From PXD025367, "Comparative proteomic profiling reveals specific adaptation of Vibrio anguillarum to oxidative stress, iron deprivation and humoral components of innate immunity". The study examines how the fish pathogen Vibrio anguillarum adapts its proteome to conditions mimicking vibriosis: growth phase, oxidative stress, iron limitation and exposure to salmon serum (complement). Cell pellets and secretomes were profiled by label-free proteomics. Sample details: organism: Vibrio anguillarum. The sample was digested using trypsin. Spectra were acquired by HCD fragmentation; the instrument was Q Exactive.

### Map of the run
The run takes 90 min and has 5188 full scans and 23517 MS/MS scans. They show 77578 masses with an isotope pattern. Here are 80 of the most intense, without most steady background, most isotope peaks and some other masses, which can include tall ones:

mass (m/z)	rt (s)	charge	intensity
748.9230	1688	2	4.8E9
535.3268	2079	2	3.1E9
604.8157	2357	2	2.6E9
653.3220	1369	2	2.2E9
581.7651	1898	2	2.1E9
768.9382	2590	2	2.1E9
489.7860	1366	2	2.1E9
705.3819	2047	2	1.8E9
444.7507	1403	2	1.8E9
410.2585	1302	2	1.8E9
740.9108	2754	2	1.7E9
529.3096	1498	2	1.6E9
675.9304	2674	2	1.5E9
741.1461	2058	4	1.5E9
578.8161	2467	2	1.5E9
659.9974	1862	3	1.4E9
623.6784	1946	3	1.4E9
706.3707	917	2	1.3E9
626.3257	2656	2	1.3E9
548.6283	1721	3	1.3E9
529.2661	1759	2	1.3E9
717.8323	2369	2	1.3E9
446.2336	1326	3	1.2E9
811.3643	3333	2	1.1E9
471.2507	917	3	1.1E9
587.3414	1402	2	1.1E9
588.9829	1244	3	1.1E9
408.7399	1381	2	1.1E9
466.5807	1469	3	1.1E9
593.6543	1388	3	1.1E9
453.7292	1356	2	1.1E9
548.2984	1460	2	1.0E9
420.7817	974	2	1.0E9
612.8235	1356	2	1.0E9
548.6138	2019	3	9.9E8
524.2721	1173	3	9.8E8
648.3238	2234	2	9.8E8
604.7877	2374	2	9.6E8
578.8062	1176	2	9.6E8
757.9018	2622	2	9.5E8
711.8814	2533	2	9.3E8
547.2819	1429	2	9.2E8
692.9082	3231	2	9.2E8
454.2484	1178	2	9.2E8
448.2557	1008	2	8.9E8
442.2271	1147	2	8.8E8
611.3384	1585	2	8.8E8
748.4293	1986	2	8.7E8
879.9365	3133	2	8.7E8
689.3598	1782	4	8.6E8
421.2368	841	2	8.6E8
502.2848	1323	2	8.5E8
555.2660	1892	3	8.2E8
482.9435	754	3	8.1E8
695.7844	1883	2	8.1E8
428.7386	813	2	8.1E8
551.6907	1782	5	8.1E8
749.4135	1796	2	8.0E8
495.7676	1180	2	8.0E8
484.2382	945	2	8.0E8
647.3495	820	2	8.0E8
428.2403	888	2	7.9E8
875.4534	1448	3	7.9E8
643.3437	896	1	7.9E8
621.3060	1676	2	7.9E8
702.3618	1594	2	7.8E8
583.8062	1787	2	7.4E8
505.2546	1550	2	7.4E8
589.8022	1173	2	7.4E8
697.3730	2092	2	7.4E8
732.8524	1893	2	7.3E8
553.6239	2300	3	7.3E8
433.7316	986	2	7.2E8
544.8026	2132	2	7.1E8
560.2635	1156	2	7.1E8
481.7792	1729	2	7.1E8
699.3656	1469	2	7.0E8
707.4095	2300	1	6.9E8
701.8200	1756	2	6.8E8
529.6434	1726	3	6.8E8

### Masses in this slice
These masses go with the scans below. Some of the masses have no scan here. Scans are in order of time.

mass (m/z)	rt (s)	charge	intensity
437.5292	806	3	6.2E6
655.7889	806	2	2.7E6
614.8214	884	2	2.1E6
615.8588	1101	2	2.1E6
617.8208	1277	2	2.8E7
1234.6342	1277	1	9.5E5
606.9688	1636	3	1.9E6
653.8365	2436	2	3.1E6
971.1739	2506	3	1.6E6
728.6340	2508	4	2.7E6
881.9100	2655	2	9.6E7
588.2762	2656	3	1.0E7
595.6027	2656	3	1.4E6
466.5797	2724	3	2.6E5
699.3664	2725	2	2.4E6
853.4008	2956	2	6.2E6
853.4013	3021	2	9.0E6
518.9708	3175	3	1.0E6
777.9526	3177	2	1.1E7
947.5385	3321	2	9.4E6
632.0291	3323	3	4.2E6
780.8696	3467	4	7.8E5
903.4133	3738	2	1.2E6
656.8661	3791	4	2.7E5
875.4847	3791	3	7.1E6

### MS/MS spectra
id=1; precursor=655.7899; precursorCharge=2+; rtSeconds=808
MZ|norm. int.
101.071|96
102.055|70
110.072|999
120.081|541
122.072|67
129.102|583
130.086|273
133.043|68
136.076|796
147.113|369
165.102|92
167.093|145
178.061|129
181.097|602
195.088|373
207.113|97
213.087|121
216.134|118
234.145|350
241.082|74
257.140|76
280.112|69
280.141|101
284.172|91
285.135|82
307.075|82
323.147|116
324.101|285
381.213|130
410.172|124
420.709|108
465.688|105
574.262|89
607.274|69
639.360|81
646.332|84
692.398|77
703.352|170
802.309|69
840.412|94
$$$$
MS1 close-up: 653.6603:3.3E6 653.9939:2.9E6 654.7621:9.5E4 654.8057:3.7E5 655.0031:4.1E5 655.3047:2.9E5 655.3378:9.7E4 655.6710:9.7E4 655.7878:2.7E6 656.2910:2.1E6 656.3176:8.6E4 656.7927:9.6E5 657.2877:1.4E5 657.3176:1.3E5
Peak assignments:
mz,ion
147.113,y1
234.145,y2
381.213,y3
646.332,y5
703.352,y6
840.412,y7
420.709,y7^2+
574.262,y9^2+
324.101,b2
802.309,b6
465.688,b7^2+
129.102,y1-H2O
130.086,y1-NH3
216.134,y2-H2O
167.093,internal HG-CO
195.088,internal HG
257.140,internal FH-CO
285.135,internal FH
323.147,internal GHQ
101.071,imm. Q
110.072,imm. H
120.081,imm. F
133.043,imm. C(cam)
136.076,imm. Y
Candidate peptides: {"YC(cam)FHGHQFSK": 0.99}

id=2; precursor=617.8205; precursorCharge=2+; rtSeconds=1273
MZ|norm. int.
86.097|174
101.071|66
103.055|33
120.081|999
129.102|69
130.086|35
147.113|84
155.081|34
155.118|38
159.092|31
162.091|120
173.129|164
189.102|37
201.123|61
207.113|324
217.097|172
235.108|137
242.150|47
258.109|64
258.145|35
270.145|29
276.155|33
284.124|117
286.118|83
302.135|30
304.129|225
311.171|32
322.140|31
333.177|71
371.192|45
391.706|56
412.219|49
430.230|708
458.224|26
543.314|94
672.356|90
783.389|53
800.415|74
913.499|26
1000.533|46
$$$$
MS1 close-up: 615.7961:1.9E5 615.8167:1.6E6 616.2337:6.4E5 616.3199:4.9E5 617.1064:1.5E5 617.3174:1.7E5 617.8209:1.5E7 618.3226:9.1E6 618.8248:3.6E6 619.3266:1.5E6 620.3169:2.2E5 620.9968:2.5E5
Peak assignments:
mz,ion
147.113,y1
276.155,y2
333.177,y3
430.230,y4
543.314,y5
672.356,y6
800.415,y7
913.499,y8
1000.533,y9
235.108,b2
322.140,b3
129.102,y1-H2O
130.086,y1-NH3
258.145,y2-H2O
412.219,y4-H2O
783.389,y7-NH3
391.706,y7-H2O^2+
217.097,b2-H2O
304.129,b3-H2O
207.113,a2
155.081,internal PG
173.129,internal SL-CO
201.123,internal SL
242.150,internal LQ
258.109,internal QE
284.124,internal PGE
371.192,internal LQE
458.224,internal SLQE
86.097,imm. L/I
101.071,imm. Q
120.081,imm. F
Candidate peptides: {"FSSLQELPGEK": 0.99}

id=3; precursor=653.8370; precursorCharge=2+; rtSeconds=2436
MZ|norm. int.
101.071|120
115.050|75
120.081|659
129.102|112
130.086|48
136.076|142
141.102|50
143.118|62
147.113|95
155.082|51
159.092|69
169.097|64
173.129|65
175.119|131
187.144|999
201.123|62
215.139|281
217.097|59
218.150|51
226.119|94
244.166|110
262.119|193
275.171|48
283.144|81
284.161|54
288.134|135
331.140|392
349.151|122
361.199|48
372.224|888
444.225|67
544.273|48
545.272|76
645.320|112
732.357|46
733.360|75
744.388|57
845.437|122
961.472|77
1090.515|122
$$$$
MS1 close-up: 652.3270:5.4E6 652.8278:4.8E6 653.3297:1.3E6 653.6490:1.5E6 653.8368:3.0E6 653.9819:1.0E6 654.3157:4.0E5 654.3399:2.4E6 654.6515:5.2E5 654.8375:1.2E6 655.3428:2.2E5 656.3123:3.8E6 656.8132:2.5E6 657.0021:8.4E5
Peak assignments:
mz,ion
147.113,y1
218.150,y2
275.171,y3
372.224,y4
544.273,y6
645.320,y7
744.388,y8
845.437,y9
115.050,b1
262.119,b2
349.151,b3
129.102,y1-H2O
130.086,y1-NH3
201.123,y2-NH3
331.140,b3-H2O
444.225,b4-H2O
545.272,b5-H2O
155.082,internal PG
187.144,internal LT-CO
215.139,internal LT
226.119,internal PGA
120.081,imm. F
Candidate peptides: {"(carb)-AFSLTVTGDPGAK": 0.90}

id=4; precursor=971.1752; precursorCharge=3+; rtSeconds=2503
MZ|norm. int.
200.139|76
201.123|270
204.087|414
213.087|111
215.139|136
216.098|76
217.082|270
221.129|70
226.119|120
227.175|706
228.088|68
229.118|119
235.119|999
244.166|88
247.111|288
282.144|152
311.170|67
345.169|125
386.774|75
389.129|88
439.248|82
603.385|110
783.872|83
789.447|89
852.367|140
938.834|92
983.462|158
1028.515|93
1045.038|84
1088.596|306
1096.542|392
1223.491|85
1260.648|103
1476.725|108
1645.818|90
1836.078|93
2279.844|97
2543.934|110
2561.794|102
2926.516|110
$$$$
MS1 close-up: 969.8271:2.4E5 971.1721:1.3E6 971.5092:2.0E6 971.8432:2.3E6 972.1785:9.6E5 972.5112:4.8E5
Peak assignments:
mz,ion
603.385,y5
789.447,y7
1088.596,y10
1260.648,y12
1476.725,y14
235.119,b2
983.462,b9
1096.542,b10
345.169,b3-H2O
852.367,b8-H2O
389.129,internal TDGD
Candidate peptides: {"HPQEGSFSLLILLTDGDPTTGETNLKK": 0.90}

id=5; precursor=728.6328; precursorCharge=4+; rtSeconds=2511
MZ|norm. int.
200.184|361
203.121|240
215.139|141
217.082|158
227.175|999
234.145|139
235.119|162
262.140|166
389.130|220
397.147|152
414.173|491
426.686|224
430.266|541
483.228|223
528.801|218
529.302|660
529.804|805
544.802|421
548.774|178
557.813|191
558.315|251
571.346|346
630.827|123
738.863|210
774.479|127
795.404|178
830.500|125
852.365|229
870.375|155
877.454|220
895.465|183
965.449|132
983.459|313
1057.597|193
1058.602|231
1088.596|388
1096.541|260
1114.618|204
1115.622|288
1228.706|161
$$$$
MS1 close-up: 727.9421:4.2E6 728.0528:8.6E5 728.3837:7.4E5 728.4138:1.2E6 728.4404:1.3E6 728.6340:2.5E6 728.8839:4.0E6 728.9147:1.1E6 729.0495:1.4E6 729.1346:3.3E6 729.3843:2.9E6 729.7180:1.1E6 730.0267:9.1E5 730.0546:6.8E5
Same neutral mass as scan 4, at another charge and at about the same time. Recurring here: that scan's b2, b9, b10 and y10.
Peak assignments:
mz,ion
1088.596,y10
544.802,y10^2+
630.827,y12^2+
738.863,y14^2+
795.404,y15^2+
235.119,b2
870.375,b8
983.459,b9
1096.541,b10
548.774,b10^2+
852.365,b8-H2O
426.686,b8-H2O^2+
965.449,b9-H2O
483.228,b9-H2O^2+
389.130,internal TDGD
Candidate peptides: {"HPQEGSFSLLILLTDGDPTTGETNLKK": 0.90}

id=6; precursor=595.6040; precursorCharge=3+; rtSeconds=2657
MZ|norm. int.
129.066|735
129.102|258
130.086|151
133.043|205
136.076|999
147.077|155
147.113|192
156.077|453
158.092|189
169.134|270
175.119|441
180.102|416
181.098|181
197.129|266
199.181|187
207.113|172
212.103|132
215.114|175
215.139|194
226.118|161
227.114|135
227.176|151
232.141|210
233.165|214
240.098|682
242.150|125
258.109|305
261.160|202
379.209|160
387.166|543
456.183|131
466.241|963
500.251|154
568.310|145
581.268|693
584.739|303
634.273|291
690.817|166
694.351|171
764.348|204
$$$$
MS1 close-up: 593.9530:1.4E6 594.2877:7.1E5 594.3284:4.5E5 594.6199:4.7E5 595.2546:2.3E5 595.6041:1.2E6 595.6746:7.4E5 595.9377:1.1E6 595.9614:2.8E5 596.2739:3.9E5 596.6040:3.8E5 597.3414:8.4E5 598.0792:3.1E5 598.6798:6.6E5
Peak assignments:
mz,ion
175.119,y1
232.141,y2
379.209,y3
466.241,y4
581.268,y5
694.351,y6
584.739,y9^2+
634.273,y10^2+
690.817,y11^2+
764.348,y12^2+
258.109,b2
158.092,y1-NH3
215.114,y2-NH3
240.098,b2-H2O
387.166,b3-H2O
500.251,b4-H2O
233.165,internal FL-CO
261.160,internal FL
133.043,imm. C(cam)
136.076,imm. Y
Candidate peptides: {"EQFLVYC(cam)EIDSFGR with a sodium ion in place of a proton (+21.982 Da) (unlocalised)": 0.90}

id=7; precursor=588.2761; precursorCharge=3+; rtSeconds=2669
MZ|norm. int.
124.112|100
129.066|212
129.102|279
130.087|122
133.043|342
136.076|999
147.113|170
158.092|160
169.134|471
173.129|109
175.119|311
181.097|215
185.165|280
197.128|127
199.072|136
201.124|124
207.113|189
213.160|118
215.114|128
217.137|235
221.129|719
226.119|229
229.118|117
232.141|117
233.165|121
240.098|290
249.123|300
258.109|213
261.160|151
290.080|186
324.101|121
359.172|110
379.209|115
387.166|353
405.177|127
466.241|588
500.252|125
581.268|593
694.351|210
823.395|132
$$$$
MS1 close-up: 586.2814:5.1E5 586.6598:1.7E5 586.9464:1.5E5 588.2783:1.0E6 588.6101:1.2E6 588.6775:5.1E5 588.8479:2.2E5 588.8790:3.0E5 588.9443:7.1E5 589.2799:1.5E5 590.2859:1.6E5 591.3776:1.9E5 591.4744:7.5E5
Against scan 6, the neutral mass is about 21.98 Da lighter. Shared peaks include that scan's b2, y1, y2, y3, y4, y5 and y6.
Peak assignments:
mz,ion
175.119,y1
232.141,y2
379.209,y3
466.241,y4
581.268,y5
694.351,y6
823.395,y7
258.109,b2
405.177,b3
158.092,y1-NH3
215.114,y2-NH3
240.098,b2-H2O
387.166,b3-H2O
500.252,b4-H2O
185.165,internal LV-CO
201.124,internal ID-CO
213.160,internal LV
229.118,internal ID
233.165,internal FL-CO
261.160,internal FL
290.080,internal C(cam)E
324.101,internal YC(cam)
133.043,imm. C(cam)
136.076,imm. Y
Candidate peptides: {"EQFLVYC(cam)EIDSFGR": 0.99}

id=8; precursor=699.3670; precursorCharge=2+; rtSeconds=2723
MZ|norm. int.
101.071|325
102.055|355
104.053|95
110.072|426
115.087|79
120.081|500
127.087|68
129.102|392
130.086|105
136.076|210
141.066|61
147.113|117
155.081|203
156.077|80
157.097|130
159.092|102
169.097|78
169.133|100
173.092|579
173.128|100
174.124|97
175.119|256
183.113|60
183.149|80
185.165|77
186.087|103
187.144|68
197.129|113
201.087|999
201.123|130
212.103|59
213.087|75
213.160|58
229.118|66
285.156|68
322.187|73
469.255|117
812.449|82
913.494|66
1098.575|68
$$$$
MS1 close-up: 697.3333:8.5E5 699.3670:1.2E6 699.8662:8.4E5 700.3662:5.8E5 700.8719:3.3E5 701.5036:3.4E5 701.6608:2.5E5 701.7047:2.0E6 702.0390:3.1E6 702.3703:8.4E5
Peak assignments:
mz,ion
175.119,y1
322.187,y2
469.255,y3
812.449,y6
913.494,y7
1098.575,y9
201.087,b2
173.092,a2
129.102,internal VG-CO
157.097,internal VG
186.087,internal GQ
201.123,internal EV-CO
229.118,internal EV
285.156,internal VGQ
101.071,imm. Q
102.055,imm. E
104.053,imm. M
120.081,imm. F
Candidate peptides: {"AEVGQTIMVFFR": 0.99}

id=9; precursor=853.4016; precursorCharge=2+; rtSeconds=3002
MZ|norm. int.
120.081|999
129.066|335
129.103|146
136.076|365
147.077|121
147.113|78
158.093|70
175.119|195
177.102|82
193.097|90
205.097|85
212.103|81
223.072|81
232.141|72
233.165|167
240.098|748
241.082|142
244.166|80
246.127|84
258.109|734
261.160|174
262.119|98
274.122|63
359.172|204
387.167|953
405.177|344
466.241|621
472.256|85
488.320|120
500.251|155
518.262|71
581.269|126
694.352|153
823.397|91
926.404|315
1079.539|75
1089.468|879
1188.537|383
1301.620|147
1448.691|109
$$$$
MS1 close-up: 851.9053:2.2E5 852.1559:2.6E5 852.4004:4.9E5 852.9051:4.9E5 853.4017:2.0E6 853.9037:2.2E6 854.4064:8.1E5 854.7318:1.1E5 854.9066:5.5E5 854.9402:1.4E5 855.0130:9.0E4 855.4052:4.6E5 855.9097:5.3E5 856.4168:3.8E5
Relative to scan 7, this peptide measures about 57.02 Da lighter. Recurring here: that scan's b2, b3, y1, y2, y4, y5, y6 and y7.
Peak assignments:
mz,ion
175.119,y1
232.141,y2
466.241,y4
581.269,y5
694.352,y6
823.397,y7
926.404,y8
1089.468,y9
1188.537,y10
1301.620,y11
1448.691,y12
258.109,b2
405.177,b3
518.262,b4
158.093,y1-NH3
240.098,b2-H2O
241.082,b2-NH3
387.167,b3-H2O
500.251,b4-H2O
177.102,internal FG-CO
205.097,internal FG
233.165,internal FL-CO
261.160,internal FL
120.081,imm. F
136.076,imm. Y
Candidate peptides: {"EQFLVYCEIDSFGR": 0.99}

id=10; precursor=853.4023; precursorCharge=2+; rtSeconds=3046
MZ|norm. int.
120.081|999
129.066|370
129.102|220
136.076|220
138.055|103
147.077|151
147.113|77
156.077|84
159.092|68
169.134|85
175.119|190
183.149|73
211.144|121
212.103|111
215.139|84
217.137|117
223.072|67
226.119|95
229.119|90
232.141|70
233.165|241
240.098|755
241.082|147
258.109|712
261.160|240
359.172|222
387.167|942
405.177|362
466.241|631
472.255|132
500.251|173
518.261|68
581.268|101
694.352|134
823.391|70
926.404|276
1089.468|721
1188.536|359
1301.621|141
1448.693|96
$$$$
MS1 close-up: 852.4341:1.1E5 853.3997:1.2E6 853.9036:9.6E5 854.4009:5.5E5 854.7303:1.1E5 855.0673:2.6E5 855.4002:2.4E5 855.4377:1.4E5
The same precursor as scan 9. Shared peaks include that scan's y5, y6, y7, y8, y9, y10, y11 and y12.
Peak assignments:
mz,ion
175.119,y1
232.141,y2
466.241,y4
581.268,y5
694.352,y6
823.391,y7
926.404,y8
1089.468,y9
1188.536,y10
1301.621,y11
1448.693,y12
258.109,b2
405.177,b3
518.261,b4
240.098,b2-H2O
241.082,b2-NH3
387.167,b3-H2O
500.251,b4-H2O
229.119,internal ID
233.165,internal FL-CO
261.160,internal FL
120.081,imm. F
136.076,imm. Y
Candidate peptides: {"EQFLVYCEIDSFGR": 0.99}

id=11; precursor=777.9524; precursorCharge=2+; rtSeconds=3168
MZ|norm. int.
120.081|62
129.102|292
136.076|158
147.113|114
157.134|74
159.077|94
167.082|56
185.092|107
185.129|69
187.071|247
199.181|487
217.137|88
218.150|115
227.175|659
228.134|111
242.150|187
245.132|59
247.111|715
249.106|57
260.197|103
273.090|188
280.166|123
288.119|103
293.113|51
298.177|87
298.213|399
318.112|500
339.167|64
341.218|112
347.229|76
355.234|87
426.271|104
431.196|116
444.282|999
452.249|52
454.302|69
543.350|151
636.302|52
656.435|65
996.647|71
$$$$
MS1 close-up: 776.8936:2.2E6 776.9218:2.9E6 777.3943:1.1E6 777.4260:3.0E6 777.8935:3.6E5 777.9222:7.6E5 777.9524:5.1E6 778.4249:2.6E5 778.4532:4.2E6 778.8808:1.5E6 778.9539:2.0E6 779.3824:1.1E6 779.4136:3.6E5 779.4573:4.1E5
Peak assignments:
mz,ion
147.113,y1
260.197,y2
347.229,y3
444.282,y4
543.350,y5
656.435,y6
996.647,y9
187.071,b2
318.112,b3
431.196,b4
129.102,y1-H2O
426.271,y4-H2O
159.077,a2
280.166,internal PSI-H2O
298.177,internal PSI
341.218,internal LQV
355.234,internal QLL
454.302,internal VQLL
Candidate peptides: {"DAMLQVQLLVPSIK": 0.99}

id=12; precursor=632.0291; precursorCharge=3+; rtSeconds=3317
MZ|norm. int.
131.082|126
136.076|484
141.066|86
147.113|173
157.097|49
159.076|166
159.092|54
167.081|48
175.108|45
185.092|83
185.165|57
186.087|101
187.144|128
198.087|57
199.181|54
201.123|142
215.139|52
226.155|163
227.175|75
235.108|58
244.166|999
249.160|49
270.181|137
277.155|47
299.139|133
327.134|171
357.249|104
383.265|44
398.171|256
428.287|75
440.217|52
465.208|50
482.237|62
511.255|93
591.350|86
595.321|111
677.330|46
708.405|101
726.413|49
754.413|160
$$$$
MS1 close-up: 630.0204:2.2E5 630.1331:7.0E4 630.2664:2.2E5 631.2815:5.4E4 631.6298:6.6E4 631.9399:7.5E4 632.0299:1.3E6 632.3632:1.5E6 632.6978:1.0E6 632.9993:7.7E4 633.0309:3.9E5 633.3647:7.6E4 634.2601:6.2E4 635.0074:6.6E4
Peak assignments:
mz,ion
147.113,y1
244.166,y2
357.249,y3
428.287,y4
591.350,y5
754.413,y6
159.076,b2
726.413,b8
226.155,y2-H2O
141.066,b2-H2O
198.087,b3-H2O
327.134,b4-NH3
482.237,b6-H2O
595.321,b7-H2O
708.405,b8-H2O
131.082,a2
157.097,internal GV
186.087,internal GQ
187.144,internal TL-CO
199.181,internal LL-CO
201.123,internal VT
215.139,internal TL
227.175,internal LL
235.108,internal YA
249.160,internal LY-CO
270.181,internal GVL
277.155,internal LY
383.265,internal GVLL
398.171,internal YYA
440.217,internal LYY
511.255,internal LYYA
136.076,imm. Y
Candidate peptides: {"GTGQGVLLVTTLYYAIPK": 0.90}

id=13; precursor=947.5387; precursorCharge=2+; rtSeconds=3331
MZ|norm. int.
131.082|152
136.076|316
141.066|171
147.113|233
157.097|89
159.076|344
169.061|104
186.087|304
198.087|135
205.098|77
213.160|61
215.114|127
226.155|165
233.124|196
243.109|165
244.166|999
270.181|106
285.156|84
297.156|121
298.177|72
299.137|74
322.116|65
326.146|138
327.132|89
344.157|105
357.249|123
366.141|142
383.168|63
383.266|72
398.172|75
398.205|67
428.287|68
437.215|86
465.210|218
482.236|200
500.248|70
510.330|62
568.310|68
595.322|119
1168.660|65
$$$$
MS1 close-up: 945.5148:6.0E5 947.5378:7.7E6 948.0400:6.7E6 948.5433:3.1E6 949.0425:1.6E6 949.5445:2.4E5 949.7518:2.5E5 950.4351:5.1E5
Same neutral mass as scan 12, in a different charge state and at about the same time. Recurring here: that scan's b2, y1, y2, y3 and y4.
Peak assignments:
mz,ion
147.113,y1
244.166,y2
357.249,y3
428.287,y4
1168.660,y10
159.076,b2
344.157,b4
500.248,b6
226.155,y2-H2O
141.066,b2-H2O
198.087,b3-H2O
326.146,b4-H2O
327.132,b4-NH3
383.168,b5-H2O
482.236,b6-H2O
595.322,b7-H2O
131.082,a2
157.097,internal GV
186.087,internal GQ
213.160,internal VL
243.109,internal GQG
270.181,internal GVL
285.156,internal QGV
383.266,internal GVLL
398.172,internal YYA
136.076,imm. Y
Candidate peptides: {"GTGQGVLLVTTLYYAIPK": 0.90}

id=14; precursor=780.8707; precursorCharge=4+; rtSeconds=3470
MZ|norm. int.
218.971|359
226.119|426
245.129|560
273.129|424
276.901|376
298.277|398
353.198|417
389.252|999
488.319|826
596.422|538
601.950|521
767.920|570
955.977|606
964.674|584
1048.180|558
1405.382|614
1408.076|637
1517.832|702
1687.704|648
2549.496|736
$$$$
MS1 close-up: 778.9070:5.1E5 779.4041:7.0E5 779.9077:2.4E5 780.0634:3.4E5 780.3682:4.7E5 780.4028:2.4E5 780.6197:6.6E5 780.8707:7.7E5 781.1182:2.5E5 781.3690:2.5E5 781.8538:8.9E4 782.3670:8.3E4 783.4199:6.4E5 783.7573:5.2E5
Peak assignments: none
Candidate peptides: unidentified

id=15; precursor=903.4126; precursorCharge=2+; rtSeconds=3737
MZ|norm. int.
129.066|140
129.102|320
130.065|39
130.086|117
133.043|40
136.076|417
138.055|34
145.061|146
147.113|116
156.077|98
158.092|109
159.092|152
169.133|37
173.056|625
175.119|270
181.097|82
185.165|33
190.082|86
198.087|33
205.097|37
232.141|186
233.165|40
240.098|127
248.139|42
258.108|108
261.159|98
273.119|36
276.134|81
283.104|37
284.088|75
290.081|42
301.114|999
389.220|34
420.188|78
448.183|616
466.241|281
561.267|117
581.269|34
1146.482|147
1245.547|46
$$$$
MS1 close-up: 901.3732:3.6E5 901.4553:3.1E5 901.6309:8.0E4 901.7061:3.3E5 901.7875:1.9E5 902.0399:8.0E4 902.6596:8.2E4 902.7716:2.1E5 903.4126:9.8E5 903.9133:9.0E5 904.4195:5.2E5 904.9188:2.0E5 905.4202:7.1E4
Against scan 7, the neutral mass is about 43.00 Da heavier. The peaks in common include scan 7's y1, y2, y4 and y5. Shifted by that mass: that scan's b2 to 301.114, b3 to 448.183.
Peak assignments:
mz,ion
175.119,y1
232.141,y2
466.241,y4
581.269,y5
1146.482,y9
1245.547,y10
173.056,b1
301.114,b2
448.183,b3
561.267,b4
158.092,y1-NH3
283.104,b2-H2O
284.088,b2-NH3
145.061,a1
273.119,a2
420.188,a3
205.097,internal FG
233.165,internal FL-CO
248.139,internal QF-CO
261.159,internal FL
276.134,internal QF
290.081,internal C(cam)E
389.220,internal QFL
133.043,imm. C(cam)
136.076,imm. Y
Candidate peptides: {"(carb)-EQFLVYC(cam)EIDSFGR": 0.90}

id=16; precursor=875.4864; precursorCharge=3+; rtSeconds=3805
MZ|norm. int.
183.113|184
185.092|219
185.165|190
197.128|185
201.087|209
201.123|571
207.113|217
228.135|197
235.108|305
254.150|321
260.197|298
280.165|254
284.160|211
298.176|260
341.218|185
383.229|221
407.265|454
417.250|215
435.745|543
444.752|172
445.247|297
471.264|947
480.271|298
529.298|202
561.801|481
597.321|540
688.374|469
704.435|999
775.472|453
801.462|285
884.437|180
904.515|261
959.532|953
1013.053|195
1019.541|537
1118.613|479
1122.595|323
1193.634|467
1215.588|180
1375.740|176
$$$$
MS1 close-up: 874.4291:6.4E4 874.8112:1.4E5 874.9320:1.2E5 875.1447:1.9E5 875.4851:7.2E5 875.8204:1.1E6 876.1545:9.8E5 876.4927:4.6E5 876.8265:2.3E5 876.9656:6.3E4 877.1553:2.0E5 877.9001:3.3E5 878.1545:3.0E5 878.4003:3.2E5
Peak assignments:
mz,ion
260.197,y2
407.265,y3
704.435,y6
775.472,y7
904.515,y8
1019.541,y9
1118.613,y10
688.374,b6
801.462,b7
444.752,b8^2+
959.532,b9
480.271,b9^2+
1122.595,b10
561.801,b10^2+
1193.634,b11
597.321,b11^2+
435.745,b8-H2O^2+
471.264,b9-H2O^2+
1375.740,b13-H2O
183.113,internal SL-H2O
185.092,internal PS
201.087,internal EA
201.123,internal SL
207.113,internal AY-CO
235.108,internal AY
280.165,internal PSL-H2O
298.176,internal PSL
445.247,internal PSLF
Candidate peptides: {"RPYSLAISAYALSLVDEAPSLFLK": 0.99}

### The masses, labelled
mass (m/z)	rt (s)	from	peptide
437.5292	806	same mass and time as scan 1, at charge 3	YC(cam)FHGHQFSK
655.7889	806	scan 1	YC(cam)FHGHQFSK
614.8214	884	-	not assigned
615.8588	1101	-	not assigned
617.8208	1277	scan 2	FSSLQELPGEK
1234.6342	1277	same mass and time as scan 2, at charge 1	FSSLQELPGEK
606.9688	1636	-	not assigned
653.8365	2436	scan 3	(carb)-AFSLTVTGDPGAK
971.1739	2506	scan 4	HPQEGSFSLLILLTDGDPTTGETNLKK
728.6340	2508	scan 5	HPQEGSFSLLILLTDGDPTTGETNLKK
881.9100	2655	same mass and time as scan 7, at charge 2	EQFLVYC(cam)EIDSFGR
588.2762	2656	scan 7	EQFLVYC(cam)EIDSFGR
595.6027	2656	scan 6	EQFLVYC(cam)EIDSFGR and a sodium ion in place of a proton (+21.982 Da), position not fixed by the fragments
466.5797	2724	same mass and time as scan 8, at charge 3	AEVGQTIMVFFR
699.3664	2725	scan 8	AEVGQTIMVFFR
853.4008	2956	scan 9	EQFLVYCEIDSFGR
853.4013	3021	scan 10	EQFLVYCEIDSFGR
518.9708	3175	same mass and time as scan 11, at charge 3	DAMLQVQLLVPSIK
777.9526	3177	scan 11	DAMLQVQLLVPSIK
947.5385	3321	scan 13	GTGQGVLLVTTLYYAIPK
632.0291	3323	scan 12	GTGQGVLLVTTLYYAIPK
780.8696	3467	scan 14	not assigned
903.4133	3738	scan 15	(carb)-EQFLVYC(cam)EIDSFGR
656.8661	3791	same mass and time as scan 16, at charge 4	RPYSLAISAYALSLVDEAPSLFLK
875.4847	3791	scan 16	RPYSLAISAYALSLVDEAPSLFLK